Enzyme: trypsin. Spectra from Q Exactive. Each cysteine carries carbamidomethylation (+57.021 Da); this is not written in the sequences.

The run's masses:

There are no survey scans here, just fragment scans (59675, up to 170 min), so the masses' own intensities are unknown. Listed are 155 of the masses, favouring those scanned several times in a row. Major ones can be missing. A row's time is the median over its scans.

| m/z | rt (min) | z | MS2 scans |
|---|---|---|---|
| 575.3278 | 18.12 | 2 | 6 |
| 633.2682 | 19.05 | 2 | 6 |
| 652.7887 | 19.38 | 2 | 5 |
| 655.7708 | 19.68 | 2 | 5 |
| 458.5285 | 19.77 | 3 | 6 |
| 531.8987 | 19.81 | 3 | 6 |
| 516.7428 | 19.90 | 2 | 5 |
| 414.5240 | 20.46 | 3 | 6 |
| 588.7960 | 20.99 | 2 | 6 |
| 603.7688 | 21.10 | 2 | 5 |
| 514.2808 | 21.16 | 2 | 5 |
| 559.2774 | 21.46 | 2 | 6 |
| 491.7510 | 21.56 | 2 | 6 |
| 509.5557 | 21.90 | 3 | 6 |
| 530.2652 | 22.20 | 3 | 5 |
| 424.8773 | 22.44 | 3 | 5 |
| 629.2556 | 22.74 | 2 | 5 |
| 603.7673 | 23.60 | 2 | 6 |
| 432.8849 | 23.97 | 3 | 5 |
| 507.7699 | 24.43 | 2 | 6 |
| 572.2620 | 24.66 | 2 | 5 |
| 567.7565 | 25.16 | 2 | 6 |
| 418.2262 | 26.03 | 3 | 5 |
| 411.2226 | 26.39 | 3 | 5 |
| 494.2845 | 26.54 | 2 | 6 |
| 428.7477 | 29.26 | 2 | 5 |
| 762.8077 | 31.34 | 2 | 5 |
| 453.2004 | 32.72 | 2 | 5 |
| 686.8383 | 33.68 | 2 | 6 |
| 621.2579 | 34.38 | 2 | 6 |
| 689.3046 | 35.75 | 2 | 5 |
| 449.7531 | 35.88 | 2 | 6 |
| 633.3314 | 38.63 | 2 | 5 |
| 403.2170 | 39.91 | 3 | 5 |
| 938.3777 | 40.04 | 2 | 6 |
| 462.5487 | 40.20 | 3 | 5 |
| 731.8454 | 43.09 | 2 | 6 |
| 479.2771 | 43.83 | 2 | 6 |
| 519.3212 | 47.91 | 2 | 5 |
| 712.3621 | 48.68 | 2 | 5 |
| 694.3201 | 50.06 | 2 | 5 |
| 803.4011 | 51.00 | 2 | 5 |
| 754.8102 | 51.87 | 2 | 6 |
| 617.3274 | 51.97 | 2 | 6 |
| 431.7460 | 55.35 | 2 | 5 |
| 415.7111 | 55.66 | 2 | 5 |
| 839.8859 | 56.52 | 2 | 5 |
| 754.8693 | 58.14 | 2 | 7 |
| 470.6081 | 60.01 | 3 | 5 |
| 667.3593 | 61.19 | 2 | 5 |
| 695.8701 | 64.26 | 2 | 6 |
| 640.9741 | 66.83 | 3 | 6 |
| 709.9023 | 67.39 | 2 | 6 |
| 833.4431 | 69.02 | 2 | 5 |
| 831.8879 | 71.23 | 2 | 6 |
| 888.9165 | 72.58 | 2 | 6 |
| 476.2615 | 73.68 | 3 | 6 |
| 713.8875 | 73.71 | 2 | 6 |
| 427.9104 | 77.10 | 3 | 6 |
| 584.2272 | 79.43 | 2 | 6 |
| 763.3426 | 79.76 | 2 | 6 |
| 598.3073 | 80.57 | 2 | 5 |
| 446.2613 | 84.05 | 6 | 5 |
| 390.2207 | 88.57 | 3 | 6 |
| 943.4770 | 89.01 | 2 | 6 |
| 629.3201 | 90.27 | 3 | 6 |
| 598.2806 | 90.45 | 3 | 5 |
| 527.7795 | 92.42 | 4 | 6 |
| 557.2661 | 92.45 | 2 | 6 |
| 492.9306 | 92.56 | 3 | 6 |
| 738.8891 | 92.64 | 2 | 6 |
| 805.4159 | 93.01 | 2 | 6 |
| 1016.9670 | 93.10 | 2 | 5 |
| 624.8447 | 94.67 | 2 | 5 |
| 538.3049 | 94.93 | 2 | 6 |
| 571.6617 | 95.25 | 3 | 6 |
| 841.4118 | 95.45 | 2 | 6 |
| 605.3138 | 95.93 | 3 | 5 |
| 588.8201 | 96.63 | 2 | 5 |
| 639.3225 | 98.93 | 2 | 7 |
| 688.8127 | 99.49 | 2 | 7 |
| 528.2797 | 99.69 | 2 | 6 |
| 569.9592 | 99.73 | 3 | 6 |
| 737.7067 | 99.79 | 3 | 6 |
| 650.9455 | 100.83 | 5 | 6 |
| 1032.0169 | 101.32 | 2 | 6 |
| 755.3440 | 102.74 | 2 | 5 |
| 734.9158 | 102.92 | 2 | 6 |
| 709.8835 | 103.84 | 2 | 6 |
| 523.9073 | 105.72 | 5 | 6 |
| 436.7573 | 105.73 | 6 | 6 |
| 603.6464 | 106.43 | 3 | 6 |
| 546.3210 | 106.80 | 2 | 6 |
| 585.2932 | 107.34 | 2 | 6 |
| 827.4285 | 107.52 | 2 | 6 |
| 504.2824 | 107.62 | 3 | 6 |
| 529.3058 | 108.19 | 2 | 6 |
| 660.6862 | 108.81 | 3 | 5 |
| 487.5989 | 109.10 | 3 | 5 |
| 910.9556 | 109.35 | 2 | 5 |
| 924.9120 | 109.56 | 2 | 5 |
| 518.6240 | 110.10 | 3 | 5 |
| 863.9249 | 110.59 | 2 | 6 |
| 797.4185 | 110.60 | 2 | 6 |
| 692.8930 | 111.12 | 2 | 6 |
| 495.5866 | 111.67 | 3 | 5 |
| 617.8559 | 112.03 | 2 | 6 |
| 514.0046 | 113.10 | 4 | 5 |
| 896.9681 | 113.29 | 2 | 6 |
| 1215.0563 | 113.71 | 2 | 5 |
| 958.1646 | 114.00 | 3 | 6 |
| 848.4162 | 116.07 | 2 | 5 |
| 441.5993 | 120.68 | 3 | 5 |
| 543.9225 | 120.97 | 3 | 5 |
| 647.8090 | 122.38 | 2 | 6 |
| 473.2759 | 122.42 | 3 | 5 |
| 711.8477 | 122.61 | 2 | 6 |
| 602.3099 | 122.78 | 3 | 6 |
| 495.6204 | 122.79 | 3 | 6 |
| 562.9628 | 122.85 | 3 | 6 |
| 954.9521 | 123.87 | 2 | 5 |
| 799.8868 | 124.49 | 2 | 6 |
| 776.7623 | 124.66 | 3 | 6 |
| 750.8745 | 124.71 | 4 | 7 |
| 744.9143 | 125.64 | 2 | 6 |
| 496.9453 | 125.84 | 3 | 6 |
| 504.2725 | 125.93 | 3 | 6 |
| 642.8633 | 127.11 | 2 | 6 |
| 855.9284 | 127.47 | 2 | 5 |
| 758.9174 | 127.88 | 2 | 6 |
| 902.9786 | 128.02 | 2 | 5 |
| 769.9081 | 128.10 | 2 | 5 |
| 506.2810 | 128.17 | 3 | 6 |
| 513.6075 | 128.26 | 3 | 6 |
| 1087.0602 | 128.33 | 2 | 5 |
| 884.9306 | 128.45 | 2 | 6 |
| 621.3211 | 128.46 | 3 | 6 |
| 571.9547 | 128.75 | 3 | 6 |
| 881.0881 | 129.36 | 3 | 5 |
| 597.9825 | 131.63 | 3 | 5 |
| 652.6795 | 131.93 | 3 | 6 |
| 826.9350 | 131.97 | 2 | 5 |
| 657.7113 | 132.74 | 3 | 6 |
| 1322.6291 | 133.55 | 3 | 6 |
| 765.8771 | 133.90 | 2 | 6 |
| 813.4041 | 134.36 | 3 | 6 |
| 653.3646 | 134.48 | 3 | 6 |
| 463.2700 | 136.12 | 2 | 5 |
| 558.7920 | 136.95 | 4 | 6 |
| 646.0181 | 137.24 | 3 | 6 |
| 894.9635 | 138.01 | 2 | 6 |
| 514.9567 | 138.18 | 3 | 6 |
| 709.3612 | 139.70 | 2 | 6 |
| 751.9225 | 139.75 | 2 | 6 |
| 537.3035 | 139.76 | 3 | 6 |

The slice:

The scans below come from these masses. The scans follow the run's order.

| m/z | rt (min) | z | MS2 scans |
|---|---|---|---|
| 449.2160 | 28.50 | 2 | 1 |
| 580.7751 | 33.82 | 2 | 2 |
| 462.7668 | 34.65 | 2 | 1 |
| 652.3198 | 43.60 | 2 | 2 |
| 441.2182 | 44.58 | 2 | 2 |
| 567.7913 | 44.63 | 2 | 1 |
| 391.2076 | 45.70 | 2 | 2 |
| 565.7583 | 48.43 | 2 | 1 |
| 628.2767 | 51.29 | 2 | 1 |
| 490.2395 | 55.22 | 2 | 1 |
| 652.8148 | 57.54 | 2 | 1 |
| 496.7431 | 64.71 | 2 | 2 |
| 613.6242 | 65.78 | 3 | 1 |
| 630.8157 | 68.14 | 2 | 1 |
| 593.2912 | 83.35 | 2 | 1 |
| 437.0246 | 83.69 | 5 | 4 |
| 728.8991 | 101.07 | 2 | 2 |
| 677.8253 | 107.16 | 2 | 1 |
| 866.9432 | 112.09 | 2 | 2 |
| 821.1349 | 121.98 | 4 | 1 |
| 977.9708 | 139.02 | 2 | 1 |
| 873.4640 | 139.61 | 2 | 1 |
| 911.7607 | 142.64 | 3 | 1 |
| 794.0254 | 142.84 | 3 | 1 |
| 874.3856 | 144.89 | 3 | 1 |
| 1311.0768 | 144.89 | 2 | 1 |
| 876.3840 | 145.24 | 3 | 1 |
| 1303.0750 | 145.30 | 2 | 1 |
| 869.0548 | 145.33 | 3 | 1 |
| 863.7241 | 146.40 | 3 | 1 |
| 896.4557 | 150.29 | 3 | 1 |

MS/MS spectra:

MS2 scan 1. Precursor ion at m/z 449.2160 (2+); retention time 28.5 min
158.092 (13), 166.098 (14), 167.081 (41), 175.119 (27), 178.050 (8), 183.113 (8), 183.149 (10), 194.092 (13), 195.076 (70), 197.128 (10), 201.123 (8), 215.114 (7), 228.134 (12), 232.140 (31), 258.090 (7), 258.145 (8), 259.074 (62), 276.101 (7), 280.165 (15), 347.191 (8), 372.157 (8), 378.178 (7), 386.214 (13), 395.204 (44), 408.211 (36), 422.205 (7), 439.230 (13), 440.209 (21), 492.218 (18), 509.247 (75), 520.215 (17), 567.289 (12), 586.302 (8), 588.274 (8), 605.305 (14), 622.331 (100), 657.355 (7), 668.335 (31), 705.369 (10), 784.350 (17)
Interpreted peaks: y1-NH3+ 158.092; y1+ 175.119; y2-NH3+ 215.114; internal LN 228.134; y2+ 232.140; b2-H2O+ 258.090; b2-NH3+ 259.074; b2+ 276.101; b3-NH3+ 372.157; y3-NH3+ 378.178; y3+ 395.204; b4-CH4SO+ 439.230; prec-H2O++ 440.209; y4-NH3+ 492.218; y4+ 509.247; y5-NH3+ 605.305; y5+ 622.331; y6-CH4SO+ 705.369
Assignment: QM[Oxidation]LNYGR - 0.99

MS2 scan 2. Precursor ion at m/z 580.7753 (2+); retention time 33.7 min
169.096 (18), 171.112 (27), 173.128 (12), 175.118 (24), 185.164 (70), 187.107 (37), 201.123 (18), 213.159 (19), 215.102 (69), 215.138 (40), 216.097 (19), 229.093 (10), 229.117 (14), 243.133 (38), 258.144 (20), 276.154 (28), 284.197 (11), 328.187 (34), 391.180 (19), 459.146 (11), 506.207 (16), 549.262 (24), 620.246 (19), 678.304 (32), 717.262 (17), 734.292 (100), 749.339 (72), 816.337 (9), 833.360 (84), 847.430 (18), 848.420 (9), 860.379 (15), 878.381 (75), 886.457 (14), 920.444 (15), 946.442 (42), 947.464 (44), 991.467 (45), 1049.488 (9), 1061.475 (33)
Interpreted peaks: no ion series assigned
Assignment: no reliable match

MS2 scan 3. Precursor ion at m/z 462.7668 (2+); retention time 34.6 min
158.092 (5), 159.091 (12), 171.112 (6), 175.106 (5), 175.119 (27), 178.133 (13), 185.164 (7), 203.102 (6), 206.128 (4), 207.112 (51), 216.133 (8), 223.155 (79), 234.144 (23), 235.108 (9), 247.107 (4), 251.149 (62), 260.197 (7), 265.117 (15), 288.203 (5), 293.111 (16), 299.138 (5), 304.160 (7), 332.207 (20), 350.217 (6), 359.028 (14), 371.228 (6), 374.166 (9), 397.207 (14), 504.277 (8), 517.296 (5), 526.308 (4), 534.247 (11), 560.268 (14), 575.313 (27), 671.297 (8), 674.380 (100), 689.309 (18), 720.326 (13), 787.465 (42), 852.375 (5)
Interpreted peaks: y1-NH3+ 158.092; internal VA 171.112; y1+ 175.119; a2+ 223.155; b2+ 251.149; y2+ 304.160; b3-H2O+ 332.207; b3+ 350.217; internal VAIS 371.228; y3-NH3+ 374.166; y4+ 504.277; y5+ 575.313; y6+ 674.380; y7+ 787.465
Assignment: HLVAISER - 0.99

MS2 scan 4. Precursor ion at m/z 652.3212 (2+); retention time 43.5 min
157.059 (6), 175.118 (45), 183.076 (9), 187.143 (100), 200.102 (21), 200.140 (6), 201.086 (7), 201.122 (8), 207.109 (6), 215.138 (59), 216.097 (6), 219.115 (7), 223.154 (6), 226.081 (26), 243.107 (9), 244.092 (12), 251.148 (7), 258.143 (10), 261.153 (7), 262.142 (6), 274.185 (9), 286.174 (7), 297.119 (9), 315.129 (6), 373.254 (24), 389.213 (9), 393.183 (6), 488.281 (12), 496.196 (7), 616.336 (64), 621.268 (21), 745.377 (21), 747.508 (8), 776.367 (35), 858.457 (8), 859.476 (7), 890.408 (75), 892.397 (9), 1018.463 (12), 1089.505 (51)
Interpreted peaks: y1+ 175.118; a2+ 187.143; internal AQ 200.102; b2+ 215.138; internal QN 243.107; internal GAD 244.092; y2+ 274.185; b3+ 286.174; y3+ 373.254; y4+ 488.281; y6+ 616.336; y7+ 776.367; y8+ 890.408; y9+ 1018.463; y10+ 1089.505
Assignment: TLAQNCGADVVR - 0.90

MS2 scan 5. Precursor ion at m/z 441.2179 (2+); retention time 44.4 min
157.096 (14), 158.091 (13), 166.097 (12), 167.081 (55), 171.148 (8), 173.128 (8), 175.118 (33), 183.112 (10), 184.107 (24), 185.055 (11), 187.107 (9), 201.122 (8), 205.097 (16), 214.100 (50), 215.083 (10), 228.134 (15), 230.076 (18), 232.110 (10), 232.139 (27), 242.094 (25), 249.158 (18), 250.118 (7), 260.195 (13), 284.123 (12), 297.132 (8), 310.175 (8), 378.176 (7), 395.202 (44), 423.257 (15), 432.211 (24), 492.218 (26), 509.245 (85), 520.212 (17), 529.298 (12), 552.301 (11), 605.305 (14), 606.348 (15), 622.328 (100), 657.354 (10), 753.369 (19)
Against scan 1, the neutral mass is about 16.00 Da lighter. Recurring here: scan 1's y1+, y2+, y3+, y4+ and y5+.
Interpreted peaks: y1-NH3+ 158.091; y1+ 175.118; internal LN 228.134; a2+ 232.110; y2+ 232.139; b2-H2O+ 242.094; y3-NH3+ 378.176; y3+ 395.202; prec-H2O++ 432.211; y4-NH3+ 492.218; y4+ 509.245; y5-NH3+ 605.305; y5+ 622.328; y6+ 753.369
Assignment: QMLNYGR - 0.99

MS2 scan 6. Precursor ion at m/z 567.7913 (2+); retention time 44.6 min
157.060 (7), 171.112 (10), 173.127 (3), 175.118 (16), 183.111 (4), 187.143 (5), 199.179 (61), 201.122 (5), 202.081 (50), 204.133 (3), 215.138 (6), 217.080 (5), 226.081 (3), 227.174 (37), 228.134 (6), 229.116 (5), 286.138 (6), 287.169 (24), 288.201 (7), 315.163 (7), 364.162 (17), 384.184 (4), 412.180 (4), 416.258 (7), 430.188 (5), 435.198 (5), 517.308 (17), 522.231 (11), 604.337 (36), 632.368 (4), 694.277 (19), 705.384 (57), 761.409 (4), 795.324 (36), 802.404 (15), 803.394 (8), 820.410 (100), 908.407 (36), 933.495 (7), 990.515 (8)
Interpreted peaks: internal GL 171.112; y1+ 175.118; internal LD-CO 201.122; b3+ 202.081; internal DT 217.080; internal GGL 228.134; internal LD 229.116; internal GLD 286.138; a4+ 287.169; y2+ 288.201; b4+ 315.163; b5-H2O+ 412.180; y3+ 416.258; b5+ 430.188; y4+ 517.308; y5+ 604.337; y6+ 705.384; y7-H2O+ 802.404; y7+ 820.410; y8+ 933.495; y9+ 990.515
Assignment: SGGLDTSTQLR - 0.99

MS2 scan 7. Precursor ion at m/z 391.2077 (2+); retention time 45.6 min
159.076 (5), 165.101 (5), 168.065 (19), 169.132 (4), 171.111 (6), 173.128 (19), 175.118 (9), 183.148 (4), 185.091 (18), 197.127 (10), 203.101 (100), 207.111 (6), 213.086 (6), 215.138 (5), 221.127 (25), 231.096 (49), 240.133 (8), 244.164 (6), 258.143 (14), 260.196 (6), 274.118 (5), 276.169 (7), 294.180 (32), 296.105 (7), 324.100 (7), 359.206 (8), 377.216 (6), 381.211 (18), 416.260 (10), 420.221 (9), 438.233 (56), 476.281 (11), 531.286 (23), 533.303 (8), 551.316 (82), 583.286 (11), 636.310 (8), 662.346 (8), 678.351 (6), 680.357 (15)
Interpreted peaks: no ion series assigned
Assignment: unidentified

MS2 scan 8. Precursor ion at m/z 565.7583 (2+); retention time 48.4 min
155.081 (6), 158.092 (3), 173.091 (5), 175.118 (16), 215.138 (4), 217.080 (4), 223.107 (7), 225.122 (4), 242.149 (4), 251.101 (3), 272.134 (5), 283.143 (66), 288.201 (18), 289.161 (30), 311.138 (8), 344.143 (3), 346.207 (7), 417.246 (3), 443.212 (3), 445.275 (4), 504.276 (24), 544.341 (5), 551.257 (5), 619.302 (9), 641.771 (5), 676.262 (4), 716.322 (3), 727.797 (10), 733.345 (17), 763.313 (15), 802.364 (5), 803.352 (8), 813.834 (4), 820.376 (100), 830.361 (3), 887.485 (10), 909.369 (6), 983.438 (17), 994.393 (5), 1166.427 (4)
Interpreted peaks: y1-NH3+ 158.092; y1+ 175.118; internal SE 217.080; a2+ 283.143; y2+ 288.201; b2+ 311.138; y3+ 417.246; y4+ 504.276; y7-H2O+ 802.364; y7-NH3+ 803.352; y7+ 820.376; y8+ 983.438
Assignment: FYDSNSELR - 0.85; or FYSDNSELR - 0.10

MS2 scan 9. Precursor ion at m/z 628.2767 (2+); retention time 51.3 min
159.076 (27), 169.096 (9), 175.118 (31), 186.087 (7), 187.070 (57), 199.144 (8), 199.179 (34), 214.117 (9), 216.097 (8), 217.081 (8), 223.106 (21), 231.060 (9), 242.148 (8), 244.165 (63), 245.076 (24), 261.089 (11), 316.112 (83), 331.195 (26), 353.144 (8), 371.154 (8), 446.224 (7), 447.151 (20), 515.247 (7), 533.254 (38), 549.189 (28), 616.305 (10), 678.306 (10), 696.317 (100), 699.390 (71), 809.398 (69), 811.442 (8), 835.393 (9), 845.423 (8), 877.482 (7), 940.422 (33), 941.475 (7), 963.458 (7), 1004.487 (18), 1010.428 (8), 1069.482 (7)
Interpreted peaks: a2+ 159.076; b2+ 187.070; internal DE-CO 217.081; y2+ 244.165; internal DE 245.076; internal EM 261.089; b3+ 316.112; y3+ 331.195; y4+ 446.224; b4+ 447.151; y5-H2O+ 515.247; y5+ 533.254; y6-H2O+ 678.306; y6+ 696.317; y7+ 809.398; y9+ 1069.482
Assignment: ADEMIYSN[Deamidated]SPK - 0.99

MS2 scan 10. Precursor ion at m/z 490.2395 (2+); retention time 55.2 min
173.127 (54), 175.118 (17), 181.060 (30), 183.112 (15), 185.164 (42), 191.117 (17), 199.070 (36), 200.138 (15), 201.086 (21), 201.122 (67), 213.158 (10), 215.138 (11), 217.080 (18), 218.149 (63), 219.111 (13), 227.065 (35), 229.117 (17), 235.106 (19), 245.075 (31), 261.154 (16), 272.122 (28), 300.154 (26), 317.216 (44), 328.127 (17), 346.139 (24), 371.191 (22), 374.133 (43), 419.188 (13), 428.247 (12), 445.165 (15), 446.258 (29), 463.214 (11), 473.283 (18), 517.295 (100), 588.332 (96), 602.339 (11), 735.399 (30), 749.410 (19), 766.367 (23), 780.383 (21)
Interpreted peaks: internal FA-CO 191.117; y2-H2O+ 200.138; internal AE 201.086; y2-NH3+ 201.122; a2+ 217.080; y2+ 218.149; internal FA 219.111; b2-H2O+ 227.065; internal EV 229.117; b2+ 245.075; internal AAE 272.122; internal AEV 300.154; y3+ 317.216; internal AAEV 371.191; b3-H2O+ 374.133; internal FAAE 419.188; y4-H2O+ 428.247; b4-H2O+ 445.165; y4+ 446.258; y5+ 517.295; y6+ 588.332; y7+ 735.399
Assignment: EDFAAEVAK - 0.99

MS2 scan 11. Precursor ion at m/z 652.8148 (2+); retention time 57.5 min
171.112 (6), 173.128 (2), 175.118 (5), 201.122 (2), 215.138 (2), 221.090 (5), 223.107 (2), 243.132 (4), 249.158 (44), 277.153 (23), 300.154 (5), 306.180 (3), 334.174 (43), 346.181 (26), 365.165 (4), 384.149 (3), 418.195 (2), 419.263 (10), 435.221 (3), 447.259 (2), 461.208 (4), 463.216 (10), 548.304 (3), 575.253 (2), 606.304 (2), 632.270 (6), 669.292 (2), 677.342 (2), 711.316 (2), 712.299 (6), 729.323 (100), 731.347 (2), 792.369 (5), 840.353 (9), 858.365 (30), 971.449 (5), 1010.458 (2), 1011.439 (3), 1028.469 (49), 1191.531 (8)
Interpreted peaks: internal GI 171.112; y1+ 175.118; internal IE-CO 215.138; internal YG 221.090; internal IE 243.132; a2+ 249.158; b2+ 277.153; internal GIE 300.154; a3+ 306.180; b3+ 334.174; y3+ 346.181; y7++ 365.165; internal PGND 384.149; a4+ 419.263; b4+ 447.259; y4+ 461.208; internal YGIE 463.216; y5+ 575.253; y6+ 632.270; y7-H2O+ 711.316; y7-NH3+ 712.299; y7+ 729.323; y8-H2O+ 840.353; y8+ 858.365; y9+ 971.449; y10-H2O+ 1010.458; y10-NH3+ 1011.439; y10+ 1028.469; y11+ 1191.531
Assignment: IYGIEPGNDGNR - 0.99

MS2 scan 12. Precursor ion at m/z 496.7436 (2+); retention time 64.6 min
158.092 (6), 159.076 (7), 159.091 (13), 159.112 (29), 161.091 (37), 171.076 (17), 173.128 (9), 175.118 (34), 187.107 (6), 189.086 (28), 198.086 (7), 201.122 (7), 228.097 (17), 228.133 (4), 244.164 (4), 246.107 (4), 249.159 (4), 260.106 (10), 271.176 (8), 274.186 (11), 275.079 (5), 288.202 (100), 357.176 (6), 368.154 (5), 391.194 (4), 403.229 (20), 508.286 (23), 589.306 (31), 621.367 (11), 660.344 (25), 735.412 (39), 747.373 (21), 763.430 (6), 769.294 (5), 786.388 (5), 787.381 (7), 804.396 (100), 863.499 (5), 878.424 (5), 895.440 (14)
Interpreted peaks: y1-NH3+ 158.092; internal TG 159.076; immonium W 159.091; a2+ 161.091; b2-H2O+ 171.076; y1+ 175.118; b2+ 189.086; b3-H2O+ 228.097; b3+ 246.107; y2-NH3+ 271.176; y2+ 288.202; y3+ 403.229; y4+ 589.306; y5+ 660.344; y6+ 747.373; y7-H2O+ 786.388; y7+ 804.396
Assignment: STGSAWDLR - 0.99

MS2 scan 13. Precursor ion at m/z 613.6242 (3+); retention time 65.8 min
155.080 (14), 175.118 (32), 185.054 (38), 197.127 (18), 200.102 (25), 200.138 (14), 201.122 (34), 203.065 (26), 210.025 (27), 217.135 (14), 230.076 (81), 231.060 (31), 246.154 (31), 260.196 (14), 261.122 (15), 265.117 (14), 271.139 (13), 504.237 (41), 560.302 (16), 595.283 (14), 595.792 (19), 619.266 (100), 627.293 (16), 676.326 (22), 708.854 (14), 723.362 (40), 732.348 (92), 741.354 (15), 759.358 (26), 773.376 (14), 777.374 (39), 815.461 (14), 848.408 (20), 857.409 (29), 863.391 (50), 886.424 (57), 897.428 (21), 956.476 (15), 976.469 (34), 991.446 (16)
Interpreted peaks: y1+ 175.118; internal AQ 200.102; y2+ 246.154; internal PY 261.122; y4+ 504.237; y5+ 619.266; b6+ 676.326; y6+ 732.348; b7-H2O+ 759.358; b7+ 777.374; b8+ 848.408; y7+ 863.391; b9+ 976.469; y8+ 991.446
Assignment: KPYSEATAQMIDEEAR - 0.99

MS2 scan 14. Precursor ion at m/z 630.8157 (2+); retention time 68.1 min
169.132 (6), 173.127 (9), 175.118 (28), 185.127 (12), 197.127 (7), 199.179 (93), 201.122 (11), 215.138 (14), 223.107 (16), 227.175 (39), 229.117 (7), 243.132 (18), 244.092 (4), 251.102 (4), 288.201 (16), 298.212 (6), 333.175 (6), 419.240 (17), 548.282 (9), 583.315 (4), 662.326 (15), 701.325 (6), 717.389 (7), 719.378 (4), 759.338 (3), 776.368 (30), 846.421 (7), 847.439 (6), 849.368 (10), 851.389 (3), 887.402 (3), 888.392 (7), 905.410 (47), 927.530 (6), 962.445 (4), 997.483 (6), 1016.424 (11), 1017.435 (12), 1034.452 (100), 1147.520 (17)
Interpreted peaks: y1+ 175.118; a2+ 199.179; internal LE-CO 215.138; b2+ 227.175; internal LE 243.132; internal EN 244.092; y2+ 288.201; y3+ 419.240; y4+ 548.282; y5+ 662.326; y6-NH3+ 759.338; y6+ 776.368; y7-H2O+ 887.402; y7-NH3+ 888.392; y7+ 905.410; y8-NH3+ 1017.435; y8+ 1034.452
Assignment: LLEENNEMLR - 0.99

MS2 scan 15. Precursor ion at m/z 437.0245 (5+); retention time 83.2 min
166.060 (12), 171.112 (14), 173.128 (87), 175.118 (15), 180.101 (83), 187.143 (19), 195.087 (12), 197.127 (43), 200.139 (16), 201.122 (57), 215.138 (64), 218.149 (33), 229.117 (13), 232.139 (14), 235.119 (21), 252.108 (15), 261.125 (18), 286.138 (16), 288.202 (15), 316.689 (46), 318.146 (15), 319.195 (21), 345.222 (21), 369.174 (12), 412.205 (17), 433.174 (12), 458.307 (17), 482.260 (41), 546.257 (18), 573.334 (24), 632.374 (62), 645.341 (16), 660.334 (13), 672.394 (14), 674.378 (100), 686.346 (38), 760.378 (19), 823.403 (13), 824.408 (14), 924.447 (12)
Interpreted peaks: b2-CH4SO+ 197.127; y2-H2O+ 200.139; y2-NH3+ 201.122; y2+ 218.149; internal HGG 252.108; b2+ 261.125; internal GLD 286.138; b3+ 318.146; y3+ 319.195; y7++ 412.205; internal M[Oxidation]GLD 433.174; y4+ 482.260; b5+ 546.257; y6+ 686.346; y7+ 823.403; y7+ isotope 824.408; y8+ 924.447
Assignment: IM[Oxidation]GLDLPHGGHLTHGFYTAK - 0.90

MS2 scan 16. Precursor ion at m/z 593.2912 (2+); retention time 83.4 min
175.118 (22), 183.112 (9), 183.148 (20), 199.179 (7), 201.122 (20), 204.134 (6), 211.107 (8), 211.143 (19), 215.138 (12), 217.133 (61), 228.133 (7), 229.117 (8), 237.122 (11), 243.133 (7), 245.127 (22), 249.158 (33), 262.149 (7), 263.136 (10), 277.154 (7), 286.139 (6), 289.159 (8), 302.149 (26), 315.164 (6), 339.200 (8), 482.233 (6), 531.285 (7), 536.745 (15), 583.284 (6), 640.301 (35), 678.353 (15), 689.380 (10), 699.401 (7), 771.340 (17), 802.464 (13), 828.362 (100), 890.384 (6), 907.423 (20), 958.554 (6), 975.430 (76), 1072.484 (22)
Interpreted peaks: y1+ 175.118; a2+ 183.148; b2+ 211.143; internal PF-CO 217.133; internal PF 245.127; y2+ 262.149; internal PFG 302.149; y4+ 482.233; y10++ 536.745; y5+ 583.284; y6+ 640.301; y7+ 771.340; y8+ 828.362; y9+ 975.430; y10+ 1072.484
Assignment: IPFGMGTYGSR - 0.99

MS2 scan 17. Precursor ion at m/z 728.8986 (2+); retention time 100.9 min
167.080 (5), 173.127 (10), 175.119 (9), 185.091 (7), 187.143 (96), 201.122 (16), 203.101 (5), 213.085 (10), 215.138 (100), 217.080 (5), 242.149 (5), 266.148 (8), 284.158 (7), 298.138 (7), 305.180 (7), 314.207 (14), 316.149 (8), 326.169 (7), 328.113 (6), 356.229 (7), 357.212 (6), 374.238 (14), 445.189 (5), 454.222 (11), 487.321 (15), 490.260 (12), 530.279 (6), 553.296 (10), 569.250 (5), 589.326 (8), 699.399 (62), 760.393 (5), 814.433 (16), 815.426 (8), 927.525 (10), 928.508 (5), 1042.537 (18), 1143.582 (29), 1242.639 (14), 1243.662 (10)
Interpreted peaks: internal VT-CO 173.127; internal DP-CO 185.091; a2+ 187.143; internal VT 201.122; internal DP 213.085; b2+ 215.138; internal TD 217.080; internal IQ 242.149; internal VTD-H2O 298.138; b3+ 314.207; internal VTD 316.149; internal IDP 326.169; internal DPD 328.113; y3-H2O+ 356.229; y3-NH3+ 357.212; y3+ 374.238; internal TDID 445.189; y4+ 487.321; b5+ 530.279; internal PDIQV 553.296; y6+ 699.399; y7+ 814.433; y9+ 1042.537; y10+ 1143.582
Assignment: TLVTDIDPDIQVK - 0.99

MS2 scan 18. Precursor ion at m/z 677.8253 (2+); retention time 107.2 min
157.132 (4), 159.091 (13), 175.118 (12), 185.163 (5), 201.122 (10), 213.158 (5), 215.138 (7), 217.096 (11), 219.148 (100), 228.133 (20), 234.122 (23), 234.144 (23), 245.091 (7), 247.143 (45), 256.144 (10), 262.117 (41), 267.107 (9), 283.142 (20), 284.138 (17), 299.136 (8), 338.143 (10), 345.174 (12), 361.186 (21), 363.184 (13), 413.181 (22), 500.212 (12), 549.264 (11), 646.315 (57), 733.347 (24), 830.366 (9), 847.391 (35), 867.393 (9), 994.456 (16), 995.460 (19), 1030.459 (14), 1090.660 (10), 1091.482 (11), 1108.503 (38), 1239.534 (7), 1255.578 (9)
Interpreted peaks: immonium W 159.091; a2+ 219.148; internal FN-CO 234.122; y2+ 234.144; b2+ 247.143; internal PW-CO 256.144; internal FN 262.117; internal PW 284.138; internal NSP 299.136; y3-H2O+ 345.174; b3+ 361.186; y3+ 363.184; internal PWE 413.181; internal SPWE 500.212; y4+ 549.264; y5+ 646.315; y6+ 733.347; y7-NH3+ 830.366; y7+ 847.391; y8+ 994.456; y8+ isotope 995.460; y9-NH3+ 1091.482; y9+ 1108.503; y10+ 1255.578
Assignment: VFNFNSPWESK - 0.99

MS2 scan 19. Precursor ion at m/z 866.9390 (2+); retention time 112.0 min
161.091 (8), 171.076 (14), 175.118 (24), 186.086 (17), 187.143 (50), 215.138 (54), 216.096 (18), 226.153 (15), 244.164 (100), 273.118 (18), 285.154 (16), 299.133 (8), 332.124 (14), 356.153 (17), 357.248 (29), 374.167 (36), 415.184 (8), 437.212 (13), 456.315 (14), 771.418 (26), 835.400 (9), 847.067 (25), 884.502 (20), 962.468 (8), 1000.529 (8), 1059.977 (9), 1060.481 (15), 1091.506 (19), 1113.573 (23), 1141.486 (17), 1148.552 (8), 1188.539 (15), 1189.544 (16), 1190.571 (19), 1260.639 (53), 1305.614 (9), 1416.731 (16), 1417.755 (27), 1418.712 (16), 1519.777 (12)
Interpreted peaks: a2+ 161.091; b2-H2O+ 171.076; internal QG 186.086; internal SQ 216.096; y2-H2O+ 226.153; y2+ 244.164; internal SQG 273.118; internal QGV 285.154; b3-H2O+ 299.133; b4-H2O+ 356.153; y3+ 357.248; b4+ 374.167; y4+ 456.315; y7+ 771.418; y8+ 884.502; y10+ 1113.573; y11+ 1260.639; y13+ 1416.731
Assignment: TSQGVFNDLGEEVLPK - 0.99

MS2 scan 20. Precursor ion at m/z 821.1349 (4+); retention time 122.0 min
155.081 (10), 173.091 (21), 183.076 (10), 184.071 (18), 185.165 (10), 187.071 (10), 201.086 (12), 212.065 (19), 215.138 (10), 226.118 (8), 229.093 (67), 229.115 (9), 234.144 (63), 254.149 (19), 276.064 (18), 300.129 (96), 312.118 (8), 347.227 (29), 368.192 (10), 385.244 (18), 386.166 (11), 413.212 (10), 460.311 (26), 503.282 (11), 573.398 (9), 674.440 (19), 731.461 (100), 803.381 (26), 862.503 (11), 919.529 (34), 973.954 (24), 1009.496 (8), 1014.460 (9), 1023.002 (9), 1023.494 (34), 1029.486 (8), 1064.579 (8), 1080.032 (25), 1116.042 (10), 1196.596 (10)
Interpreted peaks: a2+ 173.091; b2-H2O+ 183.076; b2+ 201.086; y2+ 234.144; b3-H2O+ 312.118; y3+ 347.227; internal GTLL 385.244; y4+ 460.311; y5+ 573.398; y6+ 674.440; y7+ 731.461; y8+ 862.503; y9+ 919.529
Assignment: EAESCDCLQGFQISHSLGGGTGAGMGTLLISK - 0.90

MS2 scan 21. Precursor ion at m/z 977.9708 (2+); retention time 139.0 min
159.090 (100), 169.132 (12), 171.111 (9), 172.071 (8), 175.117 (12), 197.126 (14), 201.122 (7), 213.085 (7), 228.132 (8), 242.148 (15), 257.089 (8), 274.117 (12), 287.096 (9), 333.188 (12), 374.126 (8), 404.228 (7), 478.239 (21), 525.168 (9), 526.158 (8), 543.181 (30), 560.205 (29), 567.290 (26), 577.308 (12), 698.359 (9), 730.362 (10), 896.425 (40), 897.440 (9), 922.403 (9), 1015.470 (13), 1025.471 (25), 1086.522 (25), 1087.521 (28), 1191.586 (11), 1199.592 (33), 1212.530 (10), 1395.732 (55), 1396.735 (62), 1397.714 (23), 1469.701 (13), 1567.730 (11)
Interpreted peaks: immonium W 159.090; internal PV-CO 169.132; internal NG 172.071; internal PV 197.126; internal DP 213.085; b2+ 274.117; internal NGD 287.096; y2+ 333.188; internal SNGD 374.126; y3+ 404.228; b5-NH3+ 543.181; b5+ 560.205; y4+ 567.290; y12++ 698.359; y8+ 1015.470; y9+ 1086.522; y9+ isotope 1087.521; y10+ 1199.592; y12+ 1395.732; y12+ isotope 1396.735
Assignment: WSNGDPVLASDFVYAWK - 0.99

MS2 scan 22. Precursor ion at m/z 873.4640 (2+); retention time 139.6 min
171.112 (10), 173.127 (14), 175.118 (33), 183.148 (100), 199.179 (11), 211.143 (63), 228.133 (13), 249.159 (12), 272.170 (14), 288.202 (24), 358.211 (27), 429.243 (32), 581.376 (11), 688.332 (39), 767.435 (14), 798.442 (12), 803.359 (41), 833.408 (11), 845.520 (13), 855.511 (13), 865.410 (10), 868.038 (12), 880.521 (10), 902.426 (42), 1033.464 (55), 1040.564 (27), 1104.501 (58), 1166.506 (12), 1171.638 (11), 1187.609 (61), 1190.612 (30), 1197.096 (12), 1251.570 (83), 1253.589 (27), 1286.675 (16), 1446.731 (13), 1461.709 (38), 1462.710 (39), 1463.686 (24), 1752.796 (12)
Interpreted peaks: b2+ 171.112; y1+ 175.118; internal PIF 358.211; internal PIFA 429.243; y6+ 688.332; y7+ 803.359; y8+ 902.426; y9+ 1033.464; y10+ 1104.501; y11+ 1251.570; y13+ 1461.709; y13+ isotope 1462.710
Assignment: LGIPIFAMVDTNANP[Oxidation]R via the M+1 peak - 0.90

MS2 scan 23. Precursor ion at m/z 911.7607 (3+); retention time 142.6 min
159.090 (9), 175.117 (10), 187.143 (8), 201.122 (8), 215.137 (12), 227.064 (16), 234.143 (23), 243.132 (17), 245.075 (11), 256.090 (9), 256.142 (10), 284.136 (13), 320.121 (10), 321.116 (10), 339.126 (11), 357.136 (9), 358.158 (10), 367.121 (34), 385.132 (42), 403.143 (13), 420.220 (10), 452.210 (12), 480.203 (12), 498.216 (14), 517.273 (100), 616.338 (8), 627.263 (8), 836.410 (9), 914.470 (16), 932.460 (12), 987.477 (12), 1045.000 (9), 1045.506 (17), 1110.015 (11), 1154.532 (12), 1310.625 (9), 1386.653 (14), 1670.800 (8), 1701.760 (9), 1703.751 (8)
Interpreted peaks: no ion series assigned
Assignment: no confident match

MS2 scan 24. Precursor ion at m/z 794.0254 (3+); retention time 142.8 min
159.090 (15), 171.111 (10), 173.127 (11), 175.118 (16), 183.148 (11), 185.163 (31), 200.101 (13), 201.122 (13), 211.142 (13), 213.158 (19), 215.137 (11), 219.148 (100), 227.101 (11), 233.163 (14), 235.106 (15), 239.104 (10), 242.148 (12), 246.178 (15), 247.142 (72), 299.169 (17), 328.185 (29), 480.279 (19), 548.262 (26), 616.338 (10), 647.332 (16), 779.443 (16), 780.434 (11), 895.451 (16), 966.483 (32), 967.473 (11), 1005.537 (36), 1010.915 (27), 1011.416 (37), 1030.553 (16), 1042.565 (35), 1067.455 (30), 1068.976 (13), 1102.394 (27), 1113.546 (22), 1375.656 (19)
Interpreted peaks: immonium W 159.090; internal IS-CO 173.127; internal IS 201.122; a2+ 219.148; internal PE 227.101; internal SF 235.106; y2+ 246.178; b2+ 247.142; y4+ 480.279; y6+ 779.443; y8+ 1005.537; y16++ 1010.915; y16++ isotope 1011.416; y17++ 1067.455; b9+ 1102.394
Assignment: VFISDNCDELCPEWLSFVK plus a sodium ion in place of a proton (+21.982 Da), site not determined - 0.40

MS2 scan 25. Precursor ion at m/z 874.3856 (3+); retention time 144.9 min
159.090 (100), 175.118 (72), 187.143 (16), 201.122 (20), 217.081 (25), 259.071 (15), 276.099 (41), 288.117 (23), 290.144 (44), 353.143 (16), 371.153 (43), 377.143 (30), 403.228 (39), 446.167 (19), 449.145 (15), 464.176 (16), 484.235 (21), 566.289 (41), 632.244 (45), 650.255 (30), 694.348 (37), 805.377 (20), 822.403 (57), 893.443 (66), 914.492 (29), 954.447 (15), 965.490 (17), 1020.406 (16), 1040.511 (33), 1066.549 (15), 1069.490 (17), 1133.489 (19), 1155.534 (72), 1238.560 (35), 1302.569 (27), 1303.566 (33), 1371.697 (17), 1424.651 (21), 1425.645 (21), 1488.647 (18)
Interpreted peaks: immonium W 159.090; y1+ 175.118; b2-NH3+ 259.071; b2+ 276.099; y2+ 290.144; internal PASD 371.153; b3+ 377.143; y3+ 403.228; b4-H2O+ 446.167; internal WM[Oxidation]D 449.145; b4+ 464.176; internal PASDI 484.235; y4+ 566.289; b5-H2O+ 632.244; b5+ 650.255; y5+ 694.348; y6-NH3+ 805.377; y6+ 822.403; y7+ 893.443; b9+ 1020.406; y8+ 1040.511; b10-CH4SO+ 1069.490; b10+ 1133.489; y9+ 1155.534; y10+ 1302.569; y10+ isotope 1303.566; y11-CH4SO+ 1424.651; y11-CH4SO+ isotope 1425.645; y11+ 1488.647
Assignment: M[Oxidation]QTSWPASDIWM[Oxidation]DFAQQYIDR - 0.99

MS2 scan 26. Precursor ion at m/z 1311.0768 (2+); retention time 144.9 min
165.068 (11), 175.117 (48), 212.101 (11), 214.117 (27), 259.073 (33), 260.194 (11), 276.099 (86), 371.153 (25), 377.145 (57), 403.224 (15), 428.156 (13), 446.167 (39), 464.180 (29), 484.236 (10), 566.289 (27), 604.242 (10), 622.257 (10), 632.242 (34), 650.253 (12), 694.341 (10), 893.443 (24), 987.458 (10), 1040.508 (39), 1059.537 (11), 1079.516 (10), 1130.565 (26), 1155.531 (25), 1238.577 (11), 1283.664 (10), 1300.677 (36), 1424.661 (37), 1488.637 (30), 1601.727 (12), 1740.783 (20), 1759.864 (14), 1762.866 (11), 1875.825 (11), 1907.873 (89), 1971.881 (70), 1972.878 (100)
Same neutral mass as scan 25, at another charge and at about the same time. Recurring here: scan 25's y1+, y3+, y4+, y5+, y7+, y8+, y9+ and y11+.
Interpreted peaks: y1+ 175.117; b2-CH4SO+ 212.101; b2-NH3+ 259.073; b2+ 276.099; internal PASD 371.153; b3+ 377.145; y3+ 403.224; b4-H2O+ 446.167; b4+ 464.180; internal PASDI 484.236; y4+ 566.289; a5+ 622.257; b5-H2O+ 632.242; b5+ 650.253; y5+ 694.341; y7+ 893.443; y8+ 1040.508; y9+ 1155.531; y11+ 1488.637; y12+ 1601.727; y16-CH4SO+ 1907.873; y16+ 1971.881; y16+ isotope 1972.878
Assignment: M[Oxidation]QTSWPASDIWM[Oxidation]DFAQQYIDR - 0.98

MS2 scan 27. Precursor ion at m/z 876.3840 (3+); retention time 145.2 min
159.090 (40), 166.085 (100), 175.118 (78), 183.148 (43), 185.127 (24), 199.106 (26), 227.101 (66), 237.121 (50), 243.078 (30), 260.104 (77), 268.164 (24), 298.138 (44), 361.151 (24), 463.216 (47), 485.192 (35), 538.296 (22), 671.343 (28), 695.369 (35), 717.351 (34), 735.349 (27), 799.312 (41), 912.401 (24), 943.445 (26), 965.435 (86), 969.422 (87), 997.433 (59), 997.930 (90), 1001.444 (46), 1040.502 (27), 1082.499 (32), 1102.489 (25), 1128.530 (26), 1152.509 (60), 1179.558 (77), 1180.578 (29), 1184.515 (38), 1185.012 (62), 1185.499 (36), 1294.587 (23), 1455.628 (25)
Interpreted peaks: immonium W 159.090; y1+ 175.118; b2-NH3+ 243.078; b2+ 260.104; b3+ 361.151; y16-CH4SO++ 965.435; y16++ 997.433; y16++ isotope 997.930; y8+ 1040.502; y19-CH4SO++ 1152.509; y19++ 1184.515; y19++ isotope 1185.012
Assignment: MQTSWPASDIWM[Oxidation]DFAQQYIDR with a sodium ion in place of a proton (+21.982 Da) (unlocalised) - 0.40

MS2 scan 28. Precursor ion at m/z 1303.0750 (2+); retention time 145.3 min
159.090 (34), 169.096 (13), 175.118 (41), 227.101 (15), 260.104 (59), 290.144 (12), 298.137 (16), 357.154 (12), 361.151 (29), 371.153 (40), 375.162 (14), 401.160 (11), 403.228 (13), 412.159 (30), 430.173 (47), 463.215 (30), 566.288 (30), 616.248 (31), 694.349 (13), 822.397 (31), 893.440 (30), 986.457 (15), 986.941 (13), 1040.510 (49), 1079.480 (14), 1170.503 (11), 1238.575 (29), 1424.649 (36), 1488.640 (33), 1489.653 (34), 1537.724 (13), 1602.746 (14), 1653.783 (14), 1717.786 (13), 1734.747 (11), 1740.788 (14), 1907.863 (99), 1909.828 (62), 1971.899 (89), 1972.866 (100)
Compared with scan 25, the neutral mass is about 16.00 Da lighter. The peaks in common include that scan's y2+, y3+, y4+, y5+, y6+, y7+, y8+ and y11+. Shifted by that mass: that scan's b2+ to 260.104, b3+ to 361.151.
Interpreted peaks: immonium W 159.090; internal PA 169.096; y1+ 175.118; b2+ 260.104; y2+ 290.144; internal TSW-H2O 357.154; b3+ 361.151; internal PASD 371.153; internal TSW 375.162; y3+ 403.228; b4-H2O+ 430.173; y4+ 566.288; b5-H2O+ 616.248; y5+ 694.349; y6+ 822.397; y7+ 893.440; y8+ 1040.510; y17++ 1079.480; y10-CH4SO+ 1238.575; y11-CH4SO+ 1424.649; y11+ 1488.640; y11+ isotope 1489.653; y12-CH4SO+ 1537.724
Assignment: MQTSWPASDIWM[Oxidation]DFAQQYIDR - 0.99

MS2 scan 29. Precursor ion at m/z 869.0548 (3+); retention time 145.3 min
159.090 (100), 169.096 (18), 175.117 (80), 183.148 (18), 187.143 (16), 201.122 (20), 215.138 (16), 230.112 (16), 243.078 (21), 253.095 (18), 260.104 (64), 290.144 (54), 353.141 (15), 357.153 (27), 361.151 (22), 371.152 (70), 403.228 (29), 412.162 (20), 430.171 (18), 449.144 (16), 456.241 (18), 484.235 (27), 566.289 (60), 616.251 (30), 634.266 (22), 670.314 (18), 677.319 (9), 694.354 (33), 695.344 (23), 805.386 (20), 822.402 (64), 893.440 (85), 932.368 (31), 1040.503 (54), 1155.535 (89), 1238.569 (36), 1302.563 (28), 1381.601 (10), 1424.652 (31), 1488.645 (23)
The same neutral mass as scan 28, in a different charge state and at about the same time. Shared peaks include scan 28's y1+, y2+, y3+, y4+, y6+, y7+, y8+ and y11+.
Interpreted peaks: immonium W 159.090; internal PA 169.096; y1+ 175.117; internal QT 230.112; b2-NH3+ 243.078; b2+ 260.104; y2+ 290.144; b3+ 361.151; internal PASD 371.152; y3+ 403.228; b4-H2O+ 430.171; internal WM[Oxidation]D 449.144; internal PASDI 484.235; y4+ 566.289; b5-H2O+ 616.251; b5+ 634.266; internal PASDIW 670.314; y5-NH3+ 677.319; y6+ 822.402; y7+ 893.440; y8+ 1040.503; y9+ 1155.535; y10-CH4SO+ 1238.569; y10+ 1302.563; y11-CH4SO+ 1424.652; y11+ 1488.645
Assignment: MQTSWPASDIWM[Oxidation]DFAQQYIDR - 0.99

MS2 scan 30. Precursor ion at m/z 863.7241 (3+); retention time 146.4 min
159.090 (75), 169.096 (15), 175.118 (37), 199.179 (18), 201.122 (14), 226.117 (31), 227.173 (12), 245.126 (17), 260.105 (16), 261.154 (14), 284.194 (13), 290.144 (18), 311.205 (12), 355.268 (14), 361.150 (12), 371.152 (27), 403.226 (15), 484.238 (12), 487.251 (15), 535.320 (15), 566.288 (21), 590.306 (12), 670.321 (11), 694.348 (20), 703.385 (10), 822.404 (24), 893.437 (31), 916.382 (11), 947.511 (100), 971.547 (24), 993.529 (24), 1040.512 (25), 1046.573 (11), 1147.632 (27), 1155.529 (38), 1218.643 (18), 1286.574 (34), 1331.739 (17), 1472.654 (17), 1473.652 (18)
Relative to scan 28, the neutral mass is about 15.98 Da lighter. The peaks in common include that scan's y1+, y2+, y3+, y4+, y5+, y6+, y7+ and y8+. Moved by the same mass: scan 28's y11+ to 1472.654.
Interpreted peaks: immonium W 159.090; internal PA 169.096; y1+ 175.118; b2+ 260.105; y2+ 290.144; b3+ 361.150; internal PASD 371.152; y3+ 403.226; internal PASDI 484.238; y4+ 566.288; y5+ 694.348; y6+ 822.404; y7+ 893.437; y8+ 1040.512; y9+ 1155.529; y10+ 1286.574; y11+ 1472.654; y11+ isotope 1473.652
Assignment: MQTSWPASDIWMDFAQQYIDR - 0.99

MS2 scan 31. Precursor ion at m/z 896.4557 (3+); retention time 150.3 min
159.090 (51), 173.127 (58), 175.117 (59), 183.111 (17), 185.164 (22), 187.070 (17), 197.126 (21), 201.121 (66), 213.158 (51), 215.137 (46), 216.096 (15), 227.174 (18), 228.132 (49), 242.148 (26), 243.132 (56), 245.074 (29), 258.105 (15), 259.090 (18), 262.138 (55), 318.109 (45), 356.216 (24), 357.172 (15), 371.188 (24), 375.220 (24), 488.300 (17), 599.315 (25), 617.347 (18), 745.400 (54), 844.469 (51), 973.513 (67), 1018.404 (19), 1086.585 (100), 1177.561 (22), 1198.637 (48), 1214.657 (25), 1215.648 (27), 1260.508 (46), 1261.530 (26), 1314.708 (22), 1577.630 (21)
Interpreted peaks: b2+ 187.070; y2+ 262.138; b3+ 318.109; internal ELL 356.216; internal EVQ 357.172; internal QLE 371.188; y3+ 375.220; y4+ 488.300; y10-NH3++ 599.315; y5+ 617.347; y6+ 745.400; y7+ 844.469; y8+ 973.513; b9+ 1018.404; y9+ 1086.585; y10+ 1214.657; b11+ 1260.508
Assignment: ADMVDDEELLELVQLEVQELLDK via the M+1 peak - 0.95; or ADMVDDEELLELVQ[Deamidated]LEVQELLDK - 0.05

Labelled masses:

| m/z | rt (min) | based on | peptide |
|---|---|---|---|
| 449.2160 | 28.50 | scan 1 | QM[Oxidation]LNYGR |
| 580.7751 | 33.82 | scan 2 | unassigned |
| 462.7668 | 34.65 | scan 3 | HLVAISER |
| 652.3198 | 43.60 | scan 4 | TLAQNCGADVVR |
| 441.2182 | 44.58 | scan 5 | QMLNYGR |
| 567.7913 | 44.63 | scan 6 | SGGLDTSTQLR |
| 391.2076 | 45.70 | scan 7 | unassigned |
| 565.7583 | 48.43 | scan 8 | FYDSNSELR |
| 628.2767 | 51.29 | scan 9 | ADEMIYSN[Deamidated]SPK |
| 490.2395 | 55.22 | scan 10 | EDFAAEVAK |
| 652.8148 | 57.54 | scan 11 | IYGIEPGNDGNR |
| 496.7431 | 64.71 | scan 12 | STGSAWDLR |
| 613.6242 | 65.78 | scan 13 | KPYSEATAQMIDEEAR |
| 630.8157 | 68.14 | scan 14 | LLEENNEMLR |
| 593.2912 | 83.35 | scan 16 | IPFGMGTYGSR |
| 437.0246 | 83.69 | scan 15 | IM[Oxidation]GLDLPHGGHLTHGFYTAK |
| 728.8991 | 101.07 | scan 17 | TLVTDIDPDIQVK |
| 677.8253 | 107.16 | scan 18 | VFNFNSPWESK |
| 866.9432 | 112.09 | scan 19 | TSQGVFNDLGEEVLPK |
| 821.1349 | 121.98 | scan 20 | EAESCDCLQGFQISHSLGGGTGAGMGTLLISK |
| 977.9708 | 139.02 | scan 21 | WSNGDPVLASDFVYAWK |
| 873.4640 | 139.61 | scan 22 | LGIPIFAMVDTNANP[Oxidation]R via the M+1 peak |
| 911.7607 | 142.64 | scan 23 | unassigned |
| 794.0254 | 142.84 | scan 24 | VFISDNCDELCPEWLSFVK and a sodium ion in place of a proton (+21.982 Da), position not fixed by the fragments (only a guess) |
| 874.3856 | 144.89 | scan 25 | M[Oxidation]QTSWPASDIWM[Oxidation]DFAQQYIDR |
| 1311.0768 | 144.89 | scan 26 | M[Oxidation]QTSWPASDIWM[Oxidation]DFAQQYIDR |
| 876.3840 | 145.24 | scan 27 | MQTSWPASDIWM[Oxidation]DFAQQYIDR with a sodium ion in place of a proton (+21.982 Da); the site is not settled (only a guess) |
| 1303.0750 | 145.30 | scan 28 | MQTSWPASDIWM[Oxidation]DFAQQYIDR |
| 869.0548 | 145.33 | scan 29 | MQTSWPASDIWM[Oxidation]DFAQQYIDR |
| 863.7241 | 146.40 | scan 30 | MQTSWPASDIWMDFAQQYIDR |
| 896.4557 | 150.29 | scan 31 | ADMVDDEELLELVQLEVQELLDK via the M+1 peak |